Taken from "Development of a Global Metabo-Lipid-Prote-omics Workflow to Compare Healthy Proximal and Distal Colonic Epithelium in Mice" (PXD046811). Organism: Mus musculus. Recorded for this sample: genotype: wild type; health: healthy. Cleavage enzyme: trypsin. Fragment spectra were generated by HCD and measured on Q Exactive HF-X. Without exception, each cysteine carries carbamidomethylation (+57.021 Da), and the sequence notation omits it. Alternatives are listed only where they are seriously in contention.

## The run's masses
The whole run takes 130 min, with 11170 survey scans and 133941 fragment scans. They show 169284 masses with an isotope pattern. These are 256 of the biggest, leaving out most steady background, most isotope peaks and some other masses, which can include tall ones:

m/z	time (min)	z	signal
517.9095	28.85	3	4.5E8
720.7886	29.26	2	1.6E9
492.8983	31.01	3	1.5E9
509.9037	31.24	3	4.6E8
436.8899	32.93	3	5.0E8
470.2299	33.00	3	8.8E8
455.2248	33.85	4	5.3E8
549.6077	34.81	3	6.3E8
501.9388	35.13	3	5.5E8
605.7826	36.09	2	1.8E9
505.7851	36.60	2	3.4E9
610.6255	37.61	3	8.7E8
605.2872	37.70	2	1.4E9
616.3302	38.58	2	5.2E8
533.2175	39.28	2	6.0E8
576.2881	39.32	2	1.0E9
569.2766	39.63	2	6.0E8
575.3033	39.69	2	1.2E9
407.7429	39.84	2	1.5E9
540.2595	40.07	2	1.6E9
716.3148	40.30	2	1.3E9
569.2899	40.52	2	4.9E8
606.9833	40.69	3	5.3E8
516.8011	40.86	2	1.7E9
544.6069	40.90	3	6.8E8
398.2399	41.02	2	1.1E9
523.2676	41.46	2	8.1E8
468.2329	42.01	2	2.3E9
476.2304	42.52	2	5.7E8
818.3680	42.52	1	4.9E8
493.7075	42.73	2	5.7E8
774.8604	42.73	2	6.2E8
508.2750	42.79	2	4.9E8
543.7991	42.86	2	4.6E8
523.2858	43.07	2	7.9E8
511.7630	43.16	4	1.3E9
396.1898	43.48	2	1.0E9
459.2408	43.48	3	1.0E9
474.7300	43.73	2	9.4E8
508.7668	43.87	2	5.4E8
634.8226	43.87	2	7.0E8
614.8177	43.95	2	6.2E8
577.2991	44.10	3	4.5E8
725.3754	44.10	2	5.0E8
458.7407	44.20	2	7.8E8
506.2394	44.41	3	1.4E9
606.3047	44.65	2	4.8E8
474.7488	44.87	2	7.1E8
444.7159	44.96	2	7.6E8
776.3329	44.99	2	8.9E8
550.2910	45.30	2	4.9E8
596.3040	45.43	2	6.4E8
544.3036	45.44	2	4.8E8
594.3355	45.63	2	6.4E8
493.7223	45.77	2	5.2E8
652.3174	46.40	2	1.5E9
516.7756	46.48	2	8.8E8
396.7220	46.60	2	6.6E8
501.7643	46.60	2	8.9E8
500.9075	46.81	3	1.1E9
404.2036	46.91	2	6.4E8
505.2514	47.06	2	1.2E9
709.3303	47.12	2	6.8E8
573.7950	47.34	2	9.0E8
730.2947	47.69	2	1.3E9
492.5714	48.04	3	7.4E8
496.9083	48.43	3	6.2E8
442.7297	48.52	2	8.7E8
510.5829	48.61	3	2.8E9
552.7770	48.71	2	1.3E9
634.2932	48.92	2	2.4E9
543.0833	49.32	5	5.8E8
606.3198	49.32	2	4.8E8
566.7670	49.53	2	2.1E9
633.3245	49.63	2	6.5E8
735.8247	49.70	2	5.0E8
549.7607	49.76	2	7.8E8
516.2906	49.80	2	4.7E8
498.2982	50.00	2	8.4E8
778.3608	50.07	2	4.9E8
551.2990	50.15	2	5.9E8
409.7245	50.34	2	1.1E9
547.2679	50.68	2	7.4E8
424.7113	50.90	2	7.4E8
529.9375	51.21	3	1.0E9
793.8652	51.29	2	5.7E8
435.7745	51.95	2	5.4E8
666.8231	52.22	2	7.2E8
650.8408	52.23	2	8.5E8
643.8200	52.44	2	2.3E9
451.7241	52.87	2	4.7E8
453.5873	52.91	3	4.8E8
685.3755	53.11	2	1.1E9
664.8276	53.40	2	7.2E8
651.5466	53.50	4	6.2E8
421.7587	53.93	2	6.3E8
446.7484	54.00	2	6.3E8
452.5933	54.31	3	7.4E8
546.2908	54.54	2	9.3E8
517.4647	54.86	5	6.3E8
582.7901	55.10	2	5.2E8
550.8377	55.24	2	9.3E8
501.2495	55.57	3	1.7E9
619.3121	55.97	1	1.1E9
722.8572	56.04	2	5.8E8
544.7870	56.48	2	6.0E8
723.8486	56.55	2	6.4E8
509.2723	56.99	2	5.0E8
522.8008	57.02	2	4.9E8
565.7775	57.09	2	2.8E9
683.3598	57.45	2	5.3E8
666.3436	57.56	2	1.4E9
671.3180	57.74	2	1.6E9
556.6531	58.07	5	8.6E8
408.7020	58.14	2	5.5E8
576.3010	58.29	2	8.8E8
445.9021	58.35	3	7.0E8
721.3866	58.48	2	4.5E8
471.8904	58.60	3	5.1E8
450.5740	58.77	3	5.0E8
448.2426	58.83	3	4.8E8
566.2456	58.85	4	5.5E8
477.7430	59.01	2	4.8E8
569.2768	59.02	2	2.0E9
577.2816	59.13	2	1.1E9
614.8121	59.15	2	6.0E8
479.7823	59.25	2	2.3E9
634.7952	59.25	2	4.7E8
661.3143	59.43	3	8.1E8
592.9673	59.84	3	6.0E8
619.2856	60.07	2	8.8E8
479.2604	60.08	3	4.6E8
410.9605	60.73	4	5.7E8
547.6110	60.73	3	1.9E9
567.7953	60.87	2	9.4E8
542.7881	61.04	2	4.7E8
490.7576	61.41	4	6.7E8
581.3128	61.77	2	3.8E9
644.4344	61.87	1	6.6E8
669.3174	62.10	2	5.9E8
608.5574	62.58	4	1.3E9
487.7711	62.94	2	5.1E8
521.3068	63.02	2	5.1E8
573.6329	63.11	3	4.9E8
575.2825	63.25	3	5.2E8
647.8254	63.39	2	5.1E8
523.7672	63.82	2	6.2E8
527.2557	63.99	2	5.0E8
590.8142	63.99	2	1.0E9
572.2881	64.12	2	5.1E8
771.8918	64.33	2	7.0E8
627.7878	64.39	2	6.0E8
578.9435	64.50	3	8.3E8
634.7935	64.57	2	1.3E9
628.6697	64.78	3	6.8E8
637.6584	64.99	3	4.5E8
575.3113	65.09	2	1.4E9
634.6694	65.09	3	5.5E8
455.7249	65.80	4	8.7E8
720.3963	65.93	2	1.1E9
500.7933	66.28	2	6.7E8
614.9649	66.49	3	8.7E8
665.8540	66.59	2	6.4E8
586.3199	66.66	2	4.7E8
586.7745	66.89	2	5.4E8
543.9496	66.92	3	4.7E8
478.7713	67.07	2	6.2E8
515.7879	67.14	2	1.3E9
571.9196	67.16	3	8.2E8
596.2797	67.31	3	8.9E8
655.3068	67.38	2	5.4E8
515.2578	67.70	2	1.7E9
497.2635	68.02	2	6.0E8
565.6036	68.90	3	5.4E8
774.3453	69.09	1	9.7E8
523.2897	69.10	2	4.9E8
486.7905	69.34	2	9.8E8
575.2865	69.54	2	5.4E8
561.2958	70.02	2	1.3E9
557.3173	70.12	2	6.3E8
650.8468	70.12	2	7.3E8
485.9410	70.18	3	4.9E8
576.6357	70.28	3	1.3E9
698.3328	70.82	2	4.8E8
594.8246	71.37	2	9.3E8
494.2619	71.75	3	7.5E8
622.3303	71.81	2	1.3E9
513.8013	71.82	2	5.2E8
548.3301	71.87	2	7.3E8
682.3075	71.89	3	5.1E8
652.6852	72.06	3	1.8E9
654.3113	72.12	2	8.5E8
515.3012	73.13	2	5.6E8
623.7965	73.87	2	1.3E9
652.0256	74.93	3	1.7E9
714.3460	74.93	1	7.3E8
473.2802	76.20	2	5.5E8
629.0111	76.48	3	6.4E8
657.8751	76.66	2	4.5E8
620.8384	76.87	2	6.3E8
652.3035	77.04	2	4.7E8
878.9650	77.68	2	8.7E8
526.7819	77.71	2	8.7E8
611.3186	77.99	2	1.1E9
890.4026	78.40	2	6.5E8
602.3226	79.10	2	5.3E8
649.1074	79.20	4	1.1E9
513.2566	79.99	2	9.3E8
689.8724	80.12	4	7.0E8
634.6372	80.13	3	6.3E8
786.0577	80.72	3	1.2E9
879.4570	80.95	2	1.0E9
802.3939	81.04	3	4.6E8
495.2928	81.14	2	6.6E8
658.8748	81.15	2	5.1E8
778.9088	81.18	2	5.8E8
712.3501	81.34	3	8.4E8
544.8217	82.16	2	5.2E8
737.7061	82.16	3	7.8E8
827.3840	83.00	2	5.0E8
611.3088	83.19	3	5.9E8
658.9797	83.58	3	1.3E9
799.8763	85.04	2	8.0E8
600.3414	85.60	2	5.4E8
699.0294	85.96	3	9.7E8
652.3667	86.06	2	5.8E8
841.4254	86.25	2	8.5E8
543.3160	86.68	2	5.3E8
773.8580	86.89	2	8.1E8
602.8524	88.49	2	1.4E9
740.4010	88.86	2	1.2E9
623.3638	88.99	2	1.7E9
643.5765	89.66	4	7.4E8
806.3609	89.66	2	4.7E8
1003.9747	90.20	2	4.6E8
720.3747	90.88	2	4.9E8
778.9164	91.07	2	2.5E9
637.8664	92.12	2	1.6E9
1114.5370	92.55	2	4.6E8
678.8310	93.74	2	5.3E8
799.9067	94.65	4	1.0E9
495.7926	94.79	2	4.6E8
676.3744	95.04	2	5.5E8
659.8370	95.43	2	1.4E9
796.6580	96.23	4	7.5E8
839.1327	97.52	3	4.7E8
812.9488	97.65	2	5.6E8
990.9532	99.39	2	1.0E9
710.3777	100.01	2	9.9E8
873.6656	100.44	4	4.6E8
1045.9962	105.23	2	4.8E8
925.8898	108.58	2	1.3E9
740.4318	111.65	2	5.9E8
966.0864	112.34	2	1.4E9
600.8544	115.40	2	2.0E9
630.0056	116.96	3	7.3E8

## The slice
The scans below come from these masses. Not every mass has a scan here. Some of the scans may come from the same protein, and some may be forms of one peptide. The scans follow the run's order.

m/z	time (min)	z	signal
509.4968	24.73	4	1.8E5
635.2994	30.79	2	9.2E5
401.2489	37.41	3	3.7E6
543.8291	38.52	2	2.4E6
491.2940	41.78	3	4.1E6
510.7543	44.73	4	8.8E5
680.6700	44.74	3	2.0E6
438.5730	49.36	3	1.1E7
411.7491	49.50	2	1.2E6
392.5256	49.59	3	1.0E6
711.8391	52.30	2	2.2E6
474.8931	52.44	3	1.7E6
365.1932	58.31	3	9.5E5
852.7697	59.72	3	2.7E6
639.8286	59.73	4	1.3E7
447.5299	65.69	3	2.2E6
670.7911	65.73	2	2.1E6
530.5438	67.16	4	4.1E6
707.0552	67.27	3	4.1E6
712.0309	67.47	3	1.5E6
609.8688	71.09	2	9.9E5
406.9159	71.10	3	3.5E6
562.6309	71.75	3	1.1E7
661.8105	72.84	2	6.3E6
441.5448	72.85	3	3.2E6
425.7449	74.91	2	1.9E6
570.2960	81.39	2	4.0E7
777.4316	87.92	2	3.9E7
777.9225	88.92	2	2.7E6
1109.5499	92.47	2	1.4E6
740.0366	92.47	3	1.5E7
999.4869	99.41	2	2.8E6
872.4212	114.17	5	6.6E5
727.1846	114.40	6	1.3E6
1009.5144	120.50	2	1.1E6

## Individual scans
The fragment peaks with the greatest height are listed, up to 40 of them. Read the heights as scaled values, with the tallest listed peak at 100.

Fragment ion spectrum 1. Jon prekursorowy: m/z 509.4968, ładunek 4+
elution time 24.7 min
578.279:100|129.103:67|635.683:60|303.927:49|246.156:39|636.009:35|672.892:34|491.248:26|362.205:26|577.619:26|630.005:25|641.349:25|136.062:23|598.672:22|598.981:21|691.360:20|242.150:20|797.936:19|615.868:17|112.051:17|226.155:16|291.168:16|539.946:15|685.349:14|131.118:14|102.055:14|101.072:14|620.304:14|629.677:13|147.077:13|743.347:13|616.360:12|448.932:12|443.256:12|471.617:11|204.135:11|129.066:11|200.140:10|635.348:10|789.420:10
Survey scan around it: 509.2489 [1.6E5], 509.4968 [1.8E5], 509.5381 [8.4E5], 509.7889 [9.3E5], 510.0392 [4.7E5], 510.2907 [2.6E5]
Candidate: unidentified

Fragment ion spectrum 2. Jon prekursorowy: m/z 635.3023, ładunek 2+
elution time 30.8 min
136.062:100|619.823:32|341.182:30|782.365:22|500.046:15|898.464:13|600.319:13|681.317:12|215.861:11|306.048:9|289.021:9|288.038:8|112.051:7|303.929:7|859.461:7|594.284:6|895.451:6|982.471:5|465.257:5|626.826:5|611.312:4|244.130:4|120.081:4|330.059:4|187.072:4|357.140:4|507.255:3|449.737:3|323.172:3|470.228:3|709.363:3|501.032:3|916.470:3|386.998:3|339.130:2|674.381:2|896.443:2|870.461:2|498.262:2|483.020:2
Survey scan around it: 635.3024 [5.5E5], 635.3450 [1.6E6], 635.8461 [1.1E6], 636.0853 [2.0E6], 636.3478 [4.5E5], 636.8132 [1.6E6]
Candidate: ADTSLTSSTSSGR
Estimated confidence: almost certain, 99%
Assigned peaks: y8 (782.365), y7 (681.317), y6 (594.284), y9 (895.451), b2 (187.072), b4-H2O (357.140), y5 (507.255), b5-H2O (470.228)

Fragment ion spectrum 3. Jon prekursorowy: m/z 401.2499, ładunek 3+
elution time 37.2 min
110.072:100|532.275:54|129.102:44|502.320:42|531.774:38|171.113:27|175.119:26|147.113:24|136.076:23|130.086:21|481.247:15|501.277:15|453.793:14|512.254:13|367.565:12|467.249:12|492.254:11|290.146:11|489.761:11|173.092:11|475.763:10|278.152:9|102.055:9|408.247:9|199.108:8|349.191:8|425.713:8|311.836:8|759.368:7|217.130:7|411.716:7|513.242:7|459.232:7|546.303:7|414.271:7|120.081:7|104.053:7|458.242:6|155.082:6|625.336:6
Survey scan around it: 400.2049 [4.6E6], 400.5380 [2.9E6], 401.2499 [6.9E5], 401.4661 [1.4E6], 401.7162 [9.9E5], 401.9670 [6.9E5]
Candidate: TPPPVAPKPAVK
Estimated confidence: highly likely, 90%
Assigned peaks: y1-H2O (129.102), y10(2+) (502.320), a2 (171.113), y1 (147.113), y1-NH3 (130.086), y9(2+) (453.793), y11(3+) (367.565), b3-H2O (278.152), b2 (199.108), y4 (414.271)

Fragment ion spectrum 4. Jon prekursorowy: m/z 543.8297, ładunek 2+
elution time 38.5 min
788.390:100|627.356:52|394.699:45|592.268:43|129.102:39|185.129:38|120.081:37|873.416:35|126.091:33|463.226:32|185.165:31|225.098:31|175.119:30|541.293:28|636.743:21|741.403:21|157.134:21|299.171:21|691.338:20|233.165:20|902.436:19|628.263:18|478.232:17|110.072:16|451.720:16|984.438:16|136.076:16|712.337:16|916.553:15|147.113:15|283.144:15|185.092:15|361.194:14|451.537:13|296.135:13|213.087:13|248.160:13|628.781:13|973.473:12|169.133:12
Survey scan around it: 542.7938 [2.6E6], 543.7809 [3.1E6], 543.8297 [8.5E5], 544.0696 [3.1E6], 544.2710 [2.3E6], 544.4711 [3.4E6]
Candidate: AVGANTIVLTK
Estimated confidence: highly likely, 85%
Assigned peaks: y1-H2O (129.102), b4 (299.171), y9 (916.553), y1 (147.113), y2 (248.160)

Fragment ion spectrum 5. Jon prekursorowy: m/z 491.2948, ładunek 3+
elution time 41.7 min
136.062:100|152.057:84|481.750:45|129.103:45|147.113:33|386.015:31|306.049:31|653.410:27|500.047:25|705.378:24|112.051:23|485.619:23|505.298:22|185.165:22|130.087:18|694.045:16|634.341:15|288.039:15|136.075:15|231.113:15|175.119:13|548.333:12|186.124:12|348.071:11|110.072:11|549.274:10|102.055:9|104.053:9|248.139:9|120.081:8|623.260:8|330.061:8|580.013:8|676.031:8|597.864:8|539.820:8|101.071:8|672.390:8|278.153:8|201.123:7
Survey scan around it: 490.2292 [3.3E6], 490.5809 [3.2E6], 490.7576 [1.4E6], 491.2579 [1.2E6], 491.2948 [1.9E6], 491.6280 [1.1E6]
Candidate: KGKKPLNTLDVMK
Estimated confidence: highly likely, 90%
Assigned peaks: y1-H2O (129.103), y1 (147.113), p-NH3(3+) (485.619), y1-NH3 (130.087), b10(2+) (548.333), b2 (186.124), Imm-M (104.053), b11(2+) (597.864), b10-NH3(2+) (539.820), y12(2+) (672.390), y2 (278.153)

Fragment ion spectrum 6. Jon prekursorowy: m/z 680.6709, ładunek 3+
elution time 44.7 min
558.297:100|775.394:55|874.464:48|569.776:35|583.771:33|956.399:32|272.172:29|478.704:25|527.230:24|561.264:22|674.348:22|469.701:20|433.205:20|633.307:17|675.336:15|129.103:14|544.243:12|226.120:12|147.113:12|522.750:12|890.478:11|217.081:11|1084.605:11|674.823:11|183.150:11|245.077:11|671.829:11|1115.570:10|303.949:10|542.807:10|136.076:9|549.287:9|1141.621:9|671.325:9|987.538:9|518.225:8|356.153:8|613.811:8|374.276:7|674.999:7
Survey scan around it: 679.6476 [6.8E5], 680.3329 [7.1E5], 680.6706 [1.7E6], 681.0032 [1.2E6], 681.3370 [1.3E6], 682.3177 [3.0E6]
Candidate: ERHQCTSGPIVTLQGNDK
Estimated confidence: almost certain, 99%
Assigned peaks: y7 (775.394), y8 (874.464), b10(2+) (583.771), b8 (956.399), b8(2+) (478.704), b9(2+) (527.230), y5 (561.264), y6 (674.348), b8-H2O(2+) (469.701), y4 (433.205), b11(2+) (633.307), p-NH3(3+)+i (675.336), y1-H2O (129.103), y1 (147.113), y10 (1084.605), b12-H2O(2+) (674.823), y10(2+) (542.807), y11 (1141.621), y9 (987.538), b9-H2O(2+) (518.225), b5(2+) (356.153), p-NH3(3+) (674.999)

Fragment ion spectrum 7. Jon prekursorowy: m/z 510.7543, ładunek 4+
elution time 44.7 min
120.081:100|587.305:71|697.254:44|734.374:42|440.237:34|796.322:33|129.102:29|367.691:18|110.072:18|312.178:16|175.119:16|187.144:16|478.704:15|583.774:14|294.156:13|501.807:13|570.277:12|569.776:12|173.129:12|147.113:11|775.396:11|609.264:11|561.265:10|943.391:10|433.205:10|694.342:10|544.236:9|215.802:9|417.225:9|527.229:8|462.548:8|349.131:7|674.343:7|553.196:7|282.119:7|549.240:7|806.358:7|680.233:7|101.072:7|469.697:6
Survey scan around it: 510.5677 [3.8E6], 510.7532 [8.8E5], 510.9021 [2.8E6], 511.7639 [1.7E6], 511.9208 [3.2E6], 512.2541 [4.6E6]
Same neutral mass as scan 6, in a different charge state and at about the same time. Recurring here: that scan's b8(2+), b9(2+), b10(2+), y1, y4, y5, y6 and y7.
Candidate: ERHQCTSGPIVTLQGNDK
Estimated confidence: highly likely, 90%
Assigned peaks: y1-H2O (129.102), Imm-H (110.072), b8(2+) (478.704), b10(2+) (583.774), y1 (147.113), y7 (775.396), y5 (561.265), y4 (433.205), y5-NH3 (544.236), b9(2+) (527.229), y6 (674.343), Imm-Q (101.072), b8-H2O(2+) (469.697)

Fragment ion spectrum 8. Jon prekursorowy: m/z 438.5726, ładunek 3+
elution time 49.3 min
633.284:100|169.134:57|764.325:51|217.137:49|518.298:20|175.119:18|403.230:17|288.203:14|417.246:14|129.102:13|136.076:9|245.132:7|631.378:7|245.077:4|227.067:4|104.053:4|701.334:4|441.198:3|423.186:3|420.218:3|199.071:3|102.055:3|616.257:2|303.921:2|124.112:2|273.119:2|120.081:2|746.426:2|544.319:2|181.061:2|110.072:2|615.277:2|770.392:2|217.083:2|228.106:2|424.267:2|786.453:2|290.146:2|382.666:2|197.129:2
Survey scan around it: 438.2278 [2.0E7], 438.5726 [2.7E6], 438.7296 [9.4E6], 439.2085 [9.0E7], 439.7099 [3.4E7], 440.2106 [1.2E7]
Candidate: unidentified

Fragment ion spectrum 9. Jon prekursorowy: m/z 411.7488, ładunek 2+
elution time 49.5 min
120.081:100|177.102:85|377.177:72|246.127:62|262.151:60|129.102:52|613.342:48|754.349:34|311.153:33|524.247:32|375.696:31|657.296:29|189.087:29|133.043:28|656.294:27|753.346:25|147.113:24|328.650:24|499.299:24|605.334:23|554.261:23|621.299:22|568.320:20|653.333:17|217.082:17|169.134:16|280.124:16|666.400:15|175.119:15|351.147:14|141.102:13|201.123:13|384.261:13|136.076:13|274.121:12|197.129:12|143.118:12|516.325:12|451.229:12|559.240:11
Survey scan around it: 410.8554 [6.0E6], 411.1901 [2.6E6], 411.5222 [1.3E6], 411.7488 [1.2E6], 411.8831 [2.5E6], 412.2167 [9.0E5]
Candidate: GVLMFKK
Estimated confidence: highly likely, 90%
Assigned peaks: Imm-F (120.081), a2 (129.102), y1 (147.113), y5 (666.400)
Further peaks fit a co-eluting peptide: SRVVGNPFDSR (3+, m/z 411.88): y1 (175.119), y2 (262.151), y3 (377.177), b5 (499.299), y4 (524.247), b6 (613.342), y5 (621.299)

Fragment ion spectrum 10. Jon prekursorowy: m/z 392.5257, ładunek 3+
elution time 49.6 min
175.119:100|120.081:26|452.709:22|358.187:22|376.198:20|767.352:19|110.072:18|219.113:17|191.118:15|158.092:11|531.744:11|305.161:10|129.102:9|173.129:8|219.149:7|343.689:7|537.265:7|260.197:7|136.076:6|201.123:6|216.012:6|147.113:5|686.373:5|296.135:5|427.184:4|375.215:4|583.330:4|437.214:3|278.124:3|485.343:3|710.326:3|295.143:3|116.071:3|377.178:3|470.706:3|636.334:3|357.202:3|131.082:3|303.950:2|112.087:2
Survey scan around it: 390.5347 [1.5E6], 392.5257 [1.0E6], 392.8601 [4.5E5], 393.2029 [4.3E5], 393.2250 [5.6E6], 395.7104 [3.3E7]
Candidate: ISAHGCLFDR
Estimated confidence: almost certain, 99%
Assigned peaks: y1 (175.119), Imm-F (120.081), y7(2+) (452.709), y6 (767.352), Imm-H (110.072), y3(2+) (219.113), y1-NH3 (158.092), y9(2+) (531.744), a2 (173.129), b2 (201.123), internal-SAH (296.135), y3 (437.214), internal-SAH-H2O (278.124), y5 (710.326), Imm-R-NH3 (112.087)

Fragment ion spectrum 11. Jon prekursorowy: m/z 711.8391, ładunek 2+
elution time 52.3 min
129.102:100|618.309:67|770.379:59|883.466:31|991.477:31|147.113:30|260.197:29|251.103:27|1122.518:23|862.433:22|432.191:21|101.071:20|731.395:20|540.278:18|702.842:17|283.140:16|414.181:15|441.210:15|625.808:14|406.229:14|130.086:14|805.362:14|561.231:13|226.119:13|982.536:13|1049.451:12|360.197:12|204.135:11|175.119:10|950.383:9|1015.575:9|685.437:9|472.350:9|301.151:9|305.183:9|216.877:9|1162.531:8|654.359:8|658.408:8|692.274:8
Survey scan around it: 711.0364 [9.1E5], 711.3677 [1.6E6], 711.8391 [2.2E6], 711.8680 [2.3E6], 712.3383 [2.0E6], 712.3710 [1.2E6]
Candidate: GDKMEMLPDTTGK
Estimated confidence: highly likely, 90%
Assigned peaks: y1-H2O (129.102), y6 (618.309), y9 (991.477), y1 (147.113), y10 (1122.518), y8 (862.433), b4 (432.191), y7 (731.395), b3-H2O (283.140), b4-H2O (414.181), y11(2+) (625.808), y4 (406.229), y1-NH3 (130.086), b7 (805.362), b5 (561.231), y2 (204.135), b3 (301.151), y3 (305.183), b6 (692.274)
Further peaks fit a co-eluting peptide: DYQDNKADVILK (2+, m/z 711.37): y2 (260.197), y4 (472.350), b8 (950.383), y9 (1015.575), b9 (1049.451), b10 (1162.531)

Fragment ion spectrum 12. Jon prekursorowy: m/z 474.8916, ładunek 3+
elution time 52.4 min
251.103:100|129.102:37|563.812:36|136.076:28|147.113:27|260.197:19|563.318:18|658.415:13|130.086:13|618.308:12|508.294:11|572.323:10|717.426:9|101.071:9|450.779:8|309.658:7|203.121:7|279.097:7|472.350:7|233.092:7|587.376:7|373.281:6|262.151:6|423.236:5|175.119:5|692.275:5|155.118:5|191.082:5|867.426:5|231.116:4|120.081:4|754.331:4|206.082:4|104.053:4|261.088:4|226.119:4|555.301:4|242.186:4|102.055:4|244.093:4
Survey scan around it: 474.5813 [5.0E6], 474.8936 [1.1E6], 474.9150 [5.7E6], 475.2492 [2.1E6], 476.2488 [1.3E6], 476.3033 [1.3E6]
The same neutral mass as scan 11, at another charge and at about the same time. Shared peaks include that scan's b6, y1 and y6.
Candidate: GDKMEMLPDTTGK
Estimated confidence: highly likely, 90%
Assigned peaks: y1-H2O (129.102), y1 (147.113), y1-NH3 (130.086), y6 (618.308), y6(2+) (309.658), b6 (692.275), Imm-M (104.053), Imm-E (102.055)
Further peaks fit a co-eluting peptide: DYQDNKADVILK (3+, m/z 474.58): y2 (260.197), b2 (279.097), y3 (373.281), y4 (472.350), y5 (587.376), y6 (658.415)

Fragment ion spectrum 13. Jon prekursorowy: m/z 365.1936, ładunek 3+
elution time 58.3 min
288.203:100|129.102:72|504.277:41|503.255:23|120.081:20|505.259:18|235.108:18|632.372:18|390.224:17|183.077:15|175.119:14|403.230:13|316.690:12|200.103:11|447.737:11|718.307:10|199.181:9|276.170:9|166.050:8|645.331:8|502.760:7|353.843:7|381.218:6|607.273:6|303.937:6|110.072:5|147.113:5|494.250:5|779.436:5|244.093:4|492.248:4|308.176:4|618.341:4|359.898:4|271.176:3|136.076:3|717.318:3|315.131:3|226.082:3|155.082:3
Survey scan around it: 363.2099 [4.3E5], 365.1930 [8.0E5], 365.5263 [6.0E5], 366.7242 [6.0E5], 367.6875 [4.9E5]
Candidate: QADFFQIPK
Estimated confidence: highly likely, 90%
Assigned peaks: y1-H2O (129.102), Imm-F (120.081), y5 (632.372), y6(2+) (390.224), b2-NH3 (183.077), y5(2+) (316.690), b2 (200.103), y7(2+) (447.737), y1 (147.113), y6 (779.436), y5-NH3(2+) (308.176), b3 (315.131)

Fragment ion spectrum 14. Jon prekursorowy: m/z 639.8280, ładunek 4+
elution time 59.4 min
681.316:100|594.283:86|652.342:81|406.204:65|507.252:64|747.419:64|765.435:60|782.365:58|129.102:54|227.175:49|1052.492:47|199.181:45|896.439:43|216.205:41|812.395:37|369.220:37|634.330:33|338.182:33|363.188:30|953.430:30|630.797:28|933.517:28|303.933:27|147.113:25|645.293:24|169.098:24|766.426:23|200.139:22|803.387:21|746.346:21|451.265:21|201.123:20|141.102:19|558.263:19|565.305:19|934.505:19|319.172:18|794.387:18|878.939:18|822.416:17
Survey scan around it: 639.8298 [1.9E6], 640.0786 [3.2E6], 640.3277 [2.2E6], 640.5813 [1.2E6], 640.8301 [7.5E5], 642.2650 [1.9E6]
Compared with scan 2, this peptide measures about 1286.69 Da heavier. The peaks in common include scan 2's y5, y6, y7 and y8.
Candidate: TVHINSIPAPEKADTSLTSSTSSGR
Estimated confidence: almost certain, 99%
Assigned peaks: y7 (681.316), y6 (594.283), b6 (652.342), y4 (406.204), y5 (507.252), b7-H2O (747.419), y8 (782.365), y18(2+) (896.439), y16(2+) (812.395), b6-H2O (634.330), b3 (338.182), b9 (933.517), internal-PA (169.098), internal-KA (200.139), y16-H2O(2+) (803.387), b4 (451.265), b2 (201.123), internal-PA-CO (141.102), b5 (565.305), y3 (319.172), b16-H2O(2+) (822.416)

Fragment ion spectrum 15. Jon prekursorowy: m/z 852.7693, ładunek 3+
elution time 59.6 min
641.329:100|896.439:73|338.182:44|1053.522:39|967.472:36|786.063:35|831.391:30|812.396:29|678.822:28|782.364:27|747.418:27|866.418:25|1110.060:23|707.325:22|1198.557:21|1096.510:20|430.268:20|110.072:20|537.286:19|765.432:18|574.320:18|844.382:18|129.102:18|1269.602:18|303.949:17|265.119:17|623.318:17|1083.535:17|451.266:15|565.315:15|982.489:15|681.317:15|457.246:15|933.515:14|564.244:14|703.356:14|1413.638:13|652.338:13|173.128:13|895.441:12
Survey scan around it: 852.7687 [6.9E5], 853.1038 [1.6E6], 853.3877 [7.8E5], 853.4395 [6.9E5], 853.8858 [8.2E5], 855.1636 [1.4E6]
Same neutral mass as scan 14, at another charge and at about the same time. Shared peaks include that scan's b4, b5, b6, b9, y7, y8, y16(2+) and y18(2+).
Candidate: TVHINSIPAPEKADTSLTSSTSSGR
Estimated confidence: almost certain, 99%
Assigned peaks: y18(2+) (896.439), b3 (338.182), y21(2+) (1053.522), y23(3+) (786.063), y16(2+) (812.396), y8 (782.364), b7-H2O (747.418), y22(2+) (1110.060), y12 (1198.557), Imm-H (110.072), b7 (765.432), y13 (1269.602), y11 (1083.535), b4 (451.266), b5 (565.315), y10 (982.489), y7 (681.317), b9 (933.515), b6 (652.338), a2 (173.128), y9 (895.441)
Further peaks fit a co-eluting peptide: EYGPYETYEGSPVSK (2+, m/z 853.39): y4 (430.268), y6 (574.320), y9 (967.472), y10 (1096.510)

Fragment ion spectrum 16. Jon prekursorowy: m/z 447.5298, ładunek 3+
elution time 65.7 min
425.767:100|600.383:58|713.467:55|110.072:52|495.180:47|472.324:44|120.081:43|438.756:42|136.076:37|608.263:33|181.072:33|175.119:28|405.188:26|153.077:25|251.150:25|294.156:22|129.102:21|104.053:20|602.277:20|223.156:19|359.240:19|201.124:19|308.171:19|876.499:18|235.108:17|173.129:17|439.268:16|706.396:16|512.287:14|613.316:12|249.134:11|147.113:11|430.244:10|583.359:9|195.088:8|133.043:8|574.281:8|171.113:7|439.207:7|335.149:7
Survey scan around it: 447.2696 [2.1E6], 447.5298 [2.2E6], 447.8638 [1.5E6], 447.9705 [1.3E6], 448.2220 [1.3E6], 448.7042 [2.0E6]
Candidate: GHLMYMLCCR
Estimated confidence: almost certain, 99%
Assigned peaks: Imm-H (110.072), y3 (495.180), Imm-Y (136.076), y4 (608.263), y1 (175.119), Imm-M (104.053), b5 (602.277), b3 (308.171), b2 (195.088), Imm-C(cam) (133.043), a5 (574.281), b4 (439.207), y2 (335.149)

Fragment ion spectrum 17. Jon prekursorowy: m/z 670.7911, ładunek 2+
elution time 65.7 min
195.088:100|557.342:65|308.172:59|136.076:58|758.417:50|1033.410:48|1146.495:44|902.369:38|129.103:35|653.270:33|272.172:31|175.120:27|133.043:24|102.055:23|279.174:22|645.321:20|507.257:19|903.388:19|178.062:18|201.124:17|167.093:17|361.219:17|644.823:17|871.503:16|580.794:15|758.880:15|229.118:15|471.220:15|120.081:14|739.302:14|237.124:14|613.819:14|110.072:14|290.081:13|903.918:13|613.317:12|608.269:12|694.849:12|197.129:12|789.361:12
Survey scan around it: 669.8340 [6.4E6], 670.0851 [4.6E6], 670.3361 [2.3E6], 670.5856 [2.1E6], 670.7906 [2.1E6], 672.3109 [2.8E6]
Same neutral mass as scan 16, at another charge and at about the same time. The peaks in common include that scan's b2, b3, y1 and y4.
Candidate: GHLMYMLCCR
Estimated confidence: almost certain, 99%
Assigned peaks: b2 (195.088), b3 (308.172), Imm-Y (136.076), y7 (1033.410), y8 (1146.495), y6 (902.369), y1 (175.120), Imm-C(cam) (133.043), a2 (167.093), y5 (739.302), Imm-H (110.072), y4 (608.269)
Further peaks fit a co-eluting peptide: IDPIKREDAGEYQCEISNPVSVR (4+, m/z 669.58): b2 (229.118), y3 (361.219), y5 (557.342), y7 (758.417), y8 (871.503)

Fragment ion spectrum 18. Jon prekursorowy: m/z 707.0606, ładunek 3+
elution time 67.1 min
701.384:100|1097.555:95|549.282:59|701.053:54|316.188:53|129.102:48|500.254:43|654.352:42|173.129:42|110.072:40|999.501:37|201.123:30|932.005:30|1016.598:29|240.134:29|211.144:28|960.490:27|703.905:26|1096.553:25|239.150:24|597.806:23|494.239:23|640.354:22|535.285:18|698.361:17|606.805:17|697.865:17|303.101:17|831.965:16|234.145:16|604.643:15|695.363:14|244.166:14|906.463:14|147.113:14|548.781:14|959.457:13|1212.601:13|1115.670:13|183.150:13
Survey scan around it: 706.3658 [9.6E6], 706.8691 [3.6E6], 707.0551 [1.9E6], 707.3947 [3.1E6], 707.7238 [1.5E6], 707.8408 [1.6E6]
Candidate: QKAEAGQPGHVVELQLSLSK
Estimated confidence: highly likely, 90%
Assigned peaks: p-NH3(3+) (701.384), p-H2O(3+) (701.053), y1-H2O (129.102), Imm-H (110.072), y18(2+) (932.005), y9 (1016.598), b2-NH3 (240.134), y13(2+) (703.905), b2-H2O (239.150), b10-NH3(2+) (494.239), y16(2+) (831.965), y2 (234.145), y1 (147.113), y10 (1115.670)

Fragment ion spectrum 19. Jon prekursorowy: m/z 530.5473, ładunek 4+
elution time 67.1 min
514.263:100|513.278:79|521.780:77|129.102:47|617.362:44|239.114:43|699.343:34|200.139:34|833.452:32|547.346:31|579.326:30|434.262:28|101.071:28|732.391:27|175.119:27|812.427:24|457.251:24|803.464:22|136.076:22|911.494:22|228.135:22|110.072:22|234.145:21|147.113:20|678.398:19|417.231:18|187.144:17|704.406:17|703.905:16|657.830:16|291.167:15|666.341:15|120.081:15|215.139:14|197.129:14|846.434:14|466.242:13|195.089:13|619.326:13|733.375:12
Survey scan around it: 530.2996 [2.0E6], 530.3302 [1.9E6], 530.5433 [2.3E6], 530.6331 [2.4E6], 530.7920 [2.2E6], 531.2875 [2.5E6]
Same neutral mass as scan 18, in a different charge state and at about the same time. The peaks in common include scan 18's y1, y2 and y13(2+).
Candidate: QKAEAGQPGHVVELQLSLSK
Estimated confidence: highly likely, 90%
Assigned peaks: y1-H2O (129.102), y5 (547.346), y4 (434.262), a1 (101.071), Imm-H (110.072), y2 (234.145), y1 (147.113), y4-NH3 (417.231), y13(2+)+i (704.406), y13(2+) (703.905), b13-NH3(2+) (657.830), b13(2+) (666.341), b2-H2O(2+) (120.081)

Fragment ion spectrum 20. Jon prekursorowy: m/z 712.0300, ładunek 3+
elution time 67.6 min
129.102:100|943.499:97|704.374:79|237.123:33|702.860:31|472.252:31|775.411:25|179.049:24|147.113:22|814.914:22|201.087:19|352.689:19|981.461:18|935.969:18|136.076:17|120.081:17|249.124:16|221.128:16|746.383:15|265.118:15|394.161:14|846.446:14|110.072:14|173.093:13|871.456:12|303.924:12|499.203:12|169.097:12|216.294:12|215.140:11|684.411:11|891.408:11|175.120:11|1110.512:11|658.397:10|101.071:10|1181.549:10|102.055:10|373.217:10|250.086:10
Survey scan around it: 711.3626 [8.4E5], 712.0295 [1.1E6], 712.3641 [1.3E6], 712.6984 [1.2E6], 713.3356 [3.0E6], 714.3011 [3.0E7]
Candidate: TAKPFLGSM[+15.9949]NQPAAPFSPTR
Estimated confidence: highly likely, 90%
Assigned peaks: y9 (943.499), y6 (704.374), y9(2+) (472.252), y7 (775.411), y6(2+) (352.689), Imm-F (120.081), y8 (846.446), b2 (173.093), y1 (175.120), b6 (658.397), Imm-Q (101.071), y3 (373.217)

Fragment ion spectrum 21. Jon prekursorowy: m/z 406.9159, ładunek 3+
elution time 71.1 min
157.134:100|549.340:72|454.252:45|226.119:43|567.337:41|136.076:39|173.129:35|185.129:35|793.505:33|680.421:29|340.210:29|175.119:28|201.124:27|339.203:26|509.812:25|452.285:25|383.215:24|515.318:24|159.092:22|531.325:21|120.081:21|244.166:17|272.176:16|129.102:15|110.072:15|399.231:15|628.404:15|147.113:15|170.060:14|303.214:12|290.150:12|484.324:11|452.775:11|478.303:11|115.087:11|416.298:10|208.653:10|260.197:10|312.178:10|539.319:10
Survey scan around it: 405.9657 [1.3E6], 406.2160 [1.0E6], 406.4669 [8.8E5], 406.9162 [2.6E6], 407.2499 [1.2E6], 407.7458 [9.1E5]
Candidate: ISPQLLLAAHR
Estimated confidence: almost certain, 99%
Assigned peaks: y4 (454.252), y5 (567.337), a2 (173.129), y7 (793.505), y6 (680.421), y9(3+) (340.210), y1 (175.119), b2 (201.124), internal-PQL (339.203), y9(2+) (509.812), internal-PQLL (452.285), y3 (383.215), Imm-H (110.072), y8-NH3(2+) (452.775), y2 (312.178), b5 (539.319)

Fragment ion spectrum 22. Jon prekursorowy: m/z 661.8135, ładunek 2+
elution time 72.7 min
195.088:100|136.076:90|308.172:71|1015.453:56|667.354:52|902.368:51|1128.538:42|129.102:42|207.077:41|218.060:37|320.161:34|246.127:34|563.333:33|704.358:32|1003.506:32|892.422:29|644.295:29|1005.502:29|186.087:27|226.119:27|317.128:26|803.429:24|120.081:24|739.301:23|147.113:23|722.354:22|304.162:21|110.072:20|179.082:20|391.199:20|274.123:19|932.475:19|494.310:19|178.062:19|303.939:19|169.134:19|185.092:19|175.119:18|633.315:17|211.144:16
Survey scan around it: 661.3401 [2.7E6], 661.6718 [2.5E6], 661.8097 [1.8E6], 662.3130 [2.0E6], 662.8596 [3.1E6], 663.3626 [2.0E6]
Candidate: GHLLYMLCCR
Estimated confidence: almost certain, 99%
Assigned peaks: b2 (195.088), Imm-Y (136.076), b3 (308.172), y7 (1015.453), y6 (902.368), y8 (1128.538), y5 (739.301), Imm-H (110.072), y1 (175.119)

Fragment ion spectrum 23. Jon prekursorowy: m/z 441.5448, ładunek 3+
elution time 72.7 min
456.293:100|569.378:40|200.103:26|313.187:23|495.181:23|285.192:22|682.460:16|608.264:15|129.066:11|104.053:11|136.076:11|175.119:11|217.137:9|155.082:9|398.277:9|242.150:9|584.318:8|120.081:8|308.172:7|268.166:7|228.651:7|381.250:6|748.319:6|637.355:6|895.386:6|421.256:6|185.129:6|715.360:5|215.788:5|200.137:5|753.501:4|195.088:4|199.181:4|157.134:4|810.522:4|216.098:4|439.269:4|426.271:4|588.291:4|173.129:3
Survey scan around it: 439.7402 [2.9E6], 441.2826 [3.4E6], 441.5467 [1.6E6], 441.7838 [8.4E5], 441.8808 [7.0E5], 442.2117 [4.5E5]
Same neutral mass as scan 22, in a different charge state and at about the same time. Recurring here: scan 22's b2, b3 and y1.
Candidate: GHLLYMLCCR
Estimated confidence: almost certain, 99%
Assigned peaks: y3 (495.181), y4 (608.264), Imm-M (104.053), Imm-Y (136.076), y1 (175.119), b5 (584.318), b3 (308.172), b4 (421.256), b6 (715.360), b2 (195.088)
Further peaks fit a co-eluting peptide: AGALLPAIR (2+, m/z 441.28): b2 (129.066), b3 (200.103), b4 (313.187), b5 (426.271), y4 (456.293), y5 (569.378), y6 (682.460), y7 (753.501), y8 (810.522)

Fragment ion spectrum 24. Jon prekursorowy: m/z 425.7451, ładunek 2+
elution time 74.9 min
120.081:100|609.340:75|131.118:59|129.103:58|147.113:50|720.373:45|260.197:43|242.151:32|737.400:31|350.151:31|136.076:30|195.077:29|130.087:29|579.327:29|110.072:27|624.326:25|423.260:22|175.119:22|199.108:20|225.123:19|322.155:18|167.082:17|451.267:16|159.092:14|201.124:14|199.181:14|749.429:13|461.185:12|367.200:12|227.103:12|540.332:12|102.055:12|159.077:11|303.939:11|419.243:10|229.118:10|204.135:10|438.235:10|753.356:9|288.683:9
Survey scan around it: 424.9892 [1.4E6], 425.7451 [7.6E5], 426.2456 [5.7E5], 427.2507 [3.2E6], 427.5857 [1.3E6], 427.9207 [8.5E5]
Candidate: QIMAFLK
Estimated confidence: more likely than not, 75%
Runners-up: IQMAFLK (less likely, 20%)
Two adjacent residues could be the other way round.
Assigned peaks, taking the likeliest candidate: Imm-F (120.081), y5 (609.340), y1-H2O (129.103), y1 (147.113), y2 (260.197), b2 (242.151), internal-MAF (350.151), y1-NH3 (130.087), b2-NH3 (225.123)

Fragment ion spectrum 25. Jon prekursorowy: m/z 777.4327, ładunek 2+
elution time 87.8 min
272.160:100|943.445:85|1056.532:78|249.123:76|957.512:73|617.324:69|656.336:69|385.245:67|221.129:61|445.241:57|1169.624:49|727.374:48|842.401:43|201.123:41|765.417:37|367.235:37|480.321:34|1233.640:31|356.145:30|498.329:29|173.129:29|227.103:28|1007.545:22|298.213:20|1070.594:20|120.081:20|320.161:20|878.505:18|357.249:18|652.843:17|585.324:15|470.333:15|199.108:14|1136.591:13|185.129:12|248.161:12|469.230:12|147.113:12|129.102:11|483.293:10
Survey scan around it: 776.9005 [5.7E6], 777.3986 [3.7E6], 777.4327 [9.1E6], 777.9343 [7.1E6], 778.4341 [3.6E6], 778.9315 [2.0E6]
Candidate: SIALLLTDAPNPNSK
Estimated confidence: almost certain, 99%
Assigned peaks: b3 (272.160), y9 (943.445), y10 (1056.532), y6 (656.336), b4 (385.245), y4 (445.241), y11 (1169.624), y7 (727.374), y8 (842.401), b2 (201.123), b4-H2O (367.235), b5-H2O (480.321), b5 (498.329), a2 (173.129), internal-IAL (298.213), a4 (357.249), a5 (470.333), internal-IA (185.129), y1 (147.113), y1-H2O (129.102)
Further peaks fit a co-eluting peptide: TFAPEEISAM[+15.9949]VLTK (2+, m/z 776.90): y2 (248.161), b2 (249.123), b3 (320.161), y7 (765.417), y8 (878.505), y9 (1007.545), y10 (1136.591), y11 (1233.640)

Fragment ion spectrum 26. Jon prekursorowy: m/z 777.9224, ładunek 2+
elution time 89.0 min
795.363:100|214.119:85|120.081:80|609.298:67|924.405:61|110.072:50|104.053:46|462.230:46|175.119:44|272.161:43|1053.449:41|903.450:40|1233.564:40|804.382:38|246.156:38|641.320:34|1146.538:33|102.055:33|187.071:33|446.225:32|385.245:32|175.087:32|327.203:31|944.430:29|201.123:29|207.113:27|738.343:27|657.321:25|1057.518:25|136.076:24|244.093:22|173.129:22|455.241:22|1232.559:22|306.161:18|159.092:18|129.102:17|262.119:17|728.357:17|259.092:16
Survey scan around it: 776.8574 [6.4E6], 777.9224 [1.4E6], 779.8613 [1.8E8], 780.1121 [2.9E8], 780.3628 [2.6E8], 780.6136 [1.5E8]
Against scan 25, this peptide measures about 0.98 Da heavier. Recurring here: scan 25's b2, b3 and b4. Moved by the same mass: that scan's y4 to 446.225, y6 to 657.321, y7 to 728.357, y9 to 944.430, y10 to 1057.518.
Candidate: SIALLLTDAPNPN[+0.9840]SK
Estimated confidence: highly likely, 85%
Assigned peaks: b3 (272.161), y4 (446.225), b4 (385.245), y9 (944.430), b2 (201.123), y6 (657.321), y10 (1057.518), a2 (173.129), y1-H2O (129.102), y7 (728.357)

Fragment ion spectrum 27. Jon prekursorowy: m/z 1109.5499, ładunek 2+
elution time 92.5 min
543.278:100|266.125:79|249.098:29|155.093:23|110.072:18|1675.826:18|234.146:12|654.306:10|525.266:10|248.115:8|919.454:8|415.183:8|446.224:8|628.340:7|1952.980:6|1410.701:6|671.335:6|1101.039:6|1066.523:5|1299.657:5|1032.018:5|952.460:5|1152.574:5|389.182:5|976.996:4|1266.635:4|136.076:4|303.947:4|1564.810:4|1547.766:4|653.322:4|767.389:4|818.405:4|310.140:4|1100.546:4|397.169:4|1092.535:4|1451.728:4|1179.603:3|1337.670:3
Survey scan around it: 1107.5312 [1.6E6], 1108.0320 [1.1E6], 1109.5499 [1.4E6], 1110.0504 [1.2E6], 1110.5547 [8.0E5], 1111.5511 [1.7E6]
Candidate: HQPYQLNASLFTFQPPDSK
Estimated confidence: almost certain, 99%
Assigned peaks: y5 (543.278), b2 (266.125), b2-NH3 (249.098), Imm-H (110.072), b14 (1675.826), y2 (234.146), b5 (654.306), y5-H2O (525.266), b2-H2O (248.115), y8 (919.454), y4 (446.224), y17 (1952.980), y6 (671.335), p-NH3(2+) (1101.039), y9 (1066.523), b11 (1299.657), y18-H2O(2+) (1032.018), b8 (952.460), b10 (1152.574), internal-QPY (389.182), y17(2+) (976.996), y11 (1266.635), Imm-Y (136.076), y14 (1564.810), b13 (1547.766), y6-H2O (653.322), b6 (767.389), y7 (818.405), internal-PPD (310.140), p-H2O(2+) (1100.546), y13 (1451.728), y10 (1179.603), y12 (1337.670)

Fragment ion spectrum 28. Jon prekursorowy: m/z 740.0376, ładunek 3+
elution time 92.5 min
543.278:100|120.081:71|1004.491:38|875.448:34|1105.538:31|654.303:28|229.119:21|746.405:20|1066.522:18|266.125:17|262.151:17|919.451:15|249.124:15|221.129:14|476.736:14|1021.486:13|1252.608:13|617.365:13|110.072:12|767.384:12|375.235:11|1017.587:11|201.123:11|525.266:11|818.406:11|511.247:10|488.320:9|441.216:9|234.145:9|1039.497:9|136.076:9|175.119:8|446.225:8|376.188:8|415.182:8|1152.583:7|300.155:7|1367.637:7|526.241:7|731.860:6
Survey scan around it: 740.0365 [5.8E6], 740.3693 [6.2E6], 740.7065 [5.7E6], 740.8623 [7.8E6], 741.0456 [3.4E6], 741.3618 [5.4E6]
Same neutral mass as scan 27, at another charge and at about the same time. The peaks in common include that scan's b6, b10, y2, y4, y5, y7, y8 and y9.
Candidate: HQPYQLNASLFTFQPPDSK
Estimated confidence: almost certain, 99%
Assigned peaks: y5 (543.278), Imm-F (120.081), b5 (654.303), y9 (1066.522), b2 (266.125), y8 (919.451), internal-FT (249.124), internal-FT-CO (221.129), b8(2+) (476.736), b9-H2O (1021.486), Imm-H (110.072), b6 (767.384), internal-SL (201.123), y5-H2O (525.266), y7 (818.406), b9-H2O(2+) (511.247), b7(2+) (441.216), y2 (234.145), b9 (1039.497), Imm-Y (136.076), y4 (446.225), b10 (1152.583), b4 (526.241)
Further peaks fit a co-eluting peptide: LDFTEEEELLSR (2+, m/z 740.86): y1 (175.119), b2 (229.119), y2 (262.151), y3 (375.235), b3 (376.188), y4 (488.320), y5 (617.365), y6 (746.405), y7 (875.448), y8 (1004.491), y9 (1105.538), y10 (1252.608), y11 (1367.637)

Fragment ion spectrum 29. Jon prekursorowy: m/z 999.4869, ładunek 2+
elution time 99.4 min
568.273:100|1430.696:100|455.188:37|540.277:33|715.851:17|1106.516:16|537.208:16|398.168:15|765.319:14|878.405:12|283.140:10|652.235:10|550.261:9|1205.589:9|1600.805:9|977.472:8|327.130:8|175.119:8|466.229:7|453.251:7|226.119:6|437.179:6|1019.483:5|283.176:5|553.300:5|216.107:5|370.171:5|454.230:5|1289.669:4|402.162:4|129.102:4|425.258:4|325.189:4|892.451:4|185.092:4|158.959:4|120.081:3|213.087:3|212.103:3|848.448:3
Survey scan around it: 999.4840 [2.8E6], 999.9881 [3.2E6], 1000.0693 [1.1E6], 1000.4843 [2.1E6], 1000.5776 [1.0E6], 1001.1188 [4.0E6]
Candidate: DPGGAGLPQVEVILDCSDR
Estimated confidence: almost certain, 99%
Assigned peaks: b7 (568.273), y12 (1430.696), b6 (455.188), a7 (540.277), y12(2+) (715.851), y9 (1106.516), y4 (537.208), b5 (398.168), y6 (765.319), y7 (878.405), internal-PGGA (283.140), y5 (652.235), b7-H2O (550.261), y10 (1205.589), y14 (1600.805), y8 (977.472), b4 (327.130), y1 (175.119), internal-PQ (226.119), b6-H2O (437.179), internal-PQVEV (553.300), a5 (370.171), internal-PQVE (454.230), internal-PQV (325.189), b10 (892.451), a2 (185.092), b2 (213.087), internal-PGG (212.103)

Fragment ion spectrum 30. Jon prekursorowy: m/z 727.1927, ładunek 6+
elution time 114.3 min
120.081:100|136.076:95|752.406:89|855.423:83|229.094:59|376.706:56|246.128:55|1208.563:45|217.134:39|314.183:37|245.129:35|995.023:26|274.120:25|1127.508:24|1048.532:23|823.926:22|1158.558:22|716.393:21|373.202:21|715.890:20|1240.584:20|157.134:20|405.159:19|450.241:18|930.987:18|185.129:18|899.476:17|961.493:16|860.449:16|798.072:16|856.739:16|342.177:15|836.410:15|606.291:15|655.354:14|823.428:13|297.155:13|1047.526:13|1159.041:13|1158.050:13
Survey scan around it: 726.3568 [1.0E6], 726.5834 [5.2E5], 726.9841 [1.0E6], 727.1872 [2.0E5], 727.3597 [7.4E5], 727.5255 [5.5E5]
Candidate: LATTALYFTYSALEEEMDRNKDHPAFAPLYFPTELHR
Estimated confidence: about even, 60%
Assigned peaks: Imm-F (120.081), Imm-Y (136.076), y6 (752.406), y6(2+) (376.706), b7-H2O (716.393), a2 (157.134), y7(2+) (450.241), b2 (185.129), y7 (899.476), y5 (655.354)

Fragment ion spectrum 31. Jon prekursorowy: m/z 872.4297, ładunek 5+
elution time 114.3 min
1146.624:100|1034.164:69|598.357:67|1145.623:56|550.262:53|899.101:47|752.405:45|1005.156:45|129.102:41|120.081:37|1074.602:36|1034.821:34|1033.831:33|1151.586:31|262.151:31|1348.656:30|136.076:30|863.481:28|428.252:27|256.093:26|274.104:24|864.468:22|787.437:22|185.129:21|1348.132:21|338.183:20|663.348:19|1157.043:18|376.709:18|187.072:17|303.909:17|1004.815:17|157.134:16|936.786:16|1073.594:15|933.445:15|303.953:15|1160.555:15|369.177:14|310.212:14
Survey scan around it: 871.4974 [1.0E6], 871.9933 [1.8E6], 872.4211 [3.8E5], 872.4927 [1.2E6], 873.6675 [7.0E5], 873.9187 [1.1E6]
Candidate: LATTALYFTYSALEEEMDRNKDHPAFAPLYFPTELHR
Estimated confidence: about even, 60%
Assigned peaks: y6 (752.405), Imm-F (120.081), Imm-Y (136.076), b8-H2O (863.481), b2 (185.129), y11-H2O(2+) (663.348), y6(2+) (376.709), a2 (157.134), b20(2+) (1160.555)

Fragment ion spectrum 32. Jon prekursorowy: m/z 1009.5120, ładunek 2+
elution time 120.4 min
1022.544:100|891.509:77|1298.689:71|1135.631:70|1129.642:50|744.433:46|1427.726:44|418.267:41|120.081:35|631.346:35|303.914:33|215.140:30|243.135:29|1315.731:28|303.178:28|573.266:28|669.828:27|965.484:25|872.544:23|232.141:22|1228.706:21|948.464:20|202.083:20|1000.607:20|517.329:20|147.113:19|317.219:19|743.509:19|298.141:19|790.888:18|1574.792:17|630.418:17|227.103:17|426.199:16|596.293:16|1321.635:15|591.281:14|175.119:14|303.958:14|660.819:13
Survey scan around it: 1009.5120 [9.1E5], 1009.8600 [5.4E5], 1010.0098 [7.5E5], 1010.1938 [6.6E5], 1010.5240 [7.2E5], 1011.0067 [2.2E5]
Candidate: EISNFEYLMFLNTIAGR
Estimated confidence: almost certain, 99%
Assigned peaks: y9 (1022.544), y8 (891.509), y11 (1298.689), y10 (1135.631), y7 (744.433), y12 (1427.726), Imm-F (120.081), y6 (631.346), a2 (215.140), b2 (243.135), y3 (303.178), b5-H2O (573.266), y2 (232.141), internal-SN (202.083), y13 (1574.792), b4-H2O (426.199), b5 (591.281), y1 (175.119)
Further peaks fit a co-eluting peptide: QFAPIHAEAPEFIEMSVEQEILVTGIK (3+, m/z 1009.53): y1 (147.113), y3 (317.219), y4 (418.267), y6 (630.418), y8 (872.544), b9 (965.484), y9 (1000.607), y10 (1129.642)

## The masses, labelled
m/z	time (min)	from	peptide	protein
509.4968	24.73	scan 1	no label	-
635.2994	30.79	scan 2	ADTSLTSSTSSGR	Synpo2
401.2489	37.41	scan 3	TPPPVAPKPAVK	Synpo2
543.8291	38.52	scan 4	AVGANTIVLTK	Cnnm4
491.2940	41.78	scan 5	KGKKPLNTLDVMK	Synpo2
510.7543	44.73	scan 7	ERHQCTSGPIVTLQGNDK	Synpo2
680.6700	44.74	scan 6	ERHQCTSGPIVTLQGNDK	Synpo2
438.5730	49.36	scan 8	no label	-
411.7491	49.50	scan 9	GVLMFKK	Synpo2 (or a close relative)
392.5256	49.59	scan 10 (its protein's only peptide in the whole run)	ISAHGCLFDR	Ptprn (rests on one peptide)
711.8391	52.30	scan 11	GDKMEMLPDTTGK	Synpo2
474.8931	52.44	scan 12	GDKMEMLPDTTGK	Synpo2
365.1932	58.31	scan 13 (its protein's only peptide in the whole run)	QADFFQIPK	Heatr9 (rests on one peptide)
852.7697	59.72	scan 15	TVHINSIPAPEKADTSLTSSTSSGR	Synpo2
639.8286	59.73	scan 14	TVHINSIPAPEKADTSLTSSTSSGR	Synpo2
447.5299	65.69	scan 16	GHLMYMLCCR	a variant or close relative of Defa6
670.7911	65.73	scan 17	GHLMYMLCCR	a variant or close relative of Defa6
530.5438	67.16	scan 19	QKAEAGQPGHVVELQLSLSK	Synpo2
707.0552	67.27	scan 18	QKAEAGQPGHVVELQLSLSK	Synpo2
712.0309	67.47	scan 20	TAKPFLGSM[+15.9949]NQPAAPFSPTR	Synpo2
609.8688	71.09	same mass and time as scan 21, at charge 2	ISPQLLLAAHR	Cnnm4
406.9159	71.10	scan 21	ISPQLLLAAHR	Cnnm4
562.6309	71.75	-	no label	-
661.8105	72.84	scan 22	GHLLYMLCCR	Defa6 (or a close relative)
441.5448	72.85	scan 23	GHLLYMLCCR	Defa6 (or a close relative)
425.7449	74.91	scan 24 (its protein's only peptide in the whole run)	QIMAFLK (uncertain)	Vps13d, if the peptide is right (rests on one peptide)
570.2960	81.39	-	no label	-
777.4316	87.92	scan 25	SIALLLTDAPNPNSK	Synpo2
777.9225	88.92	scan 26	SIALLLTDAPNPN[+0.9840]SK	Synpo2
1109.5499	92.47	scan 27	HQPYQLNASLFTFQPPDSK	Synpo2
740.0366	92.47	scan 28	HQPYQLNASLFTFQPPDSK	Synpo2
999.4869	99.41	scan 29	DPGGAGLPQVEVILDCSDR	Synpo2
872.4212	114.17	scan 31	LATTALYFTYSALEEEMDRNKDHPAFAPLYFPTELHR (uncertain)	Hmox2, if the peptide is right
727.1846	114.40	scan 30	LATTALYFTYSALEEEMDRNKDHPAFAPLYFPTELHR (uncertain)	Hmox2, if the peptide is right
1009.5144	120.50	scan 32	EISNFEYLMFLNTIAGR	Lrba (or a close relative)

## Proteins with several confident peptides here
- Scans 2, 3, 5, 6, 7, 9, 11, 12, 14, 15, 18, 19, 20, 25, 26, 27, 28 and 29: 12 peptides of Synaptopodin-2 (Synpo2, Q91YE8). These scans cover residues 180-217, 232-256, 265-283, 368-389, 471-483, 580-599, 744-755 and 947-978 of its 1087 residues. 1 of the peptides could also come from a close relative.
- Scans 4 and 21: 2 peptides of Metal transporter CNNM4 (Cnnm4, Q69ZF7). These scans cover residues 294-304 and 543-553 of its 771 residues.
- Scans 16, 17, 22 and 23: 2 peptides of Alpha-defensin 6/12 (Defa6, P50704) or of its close relatives.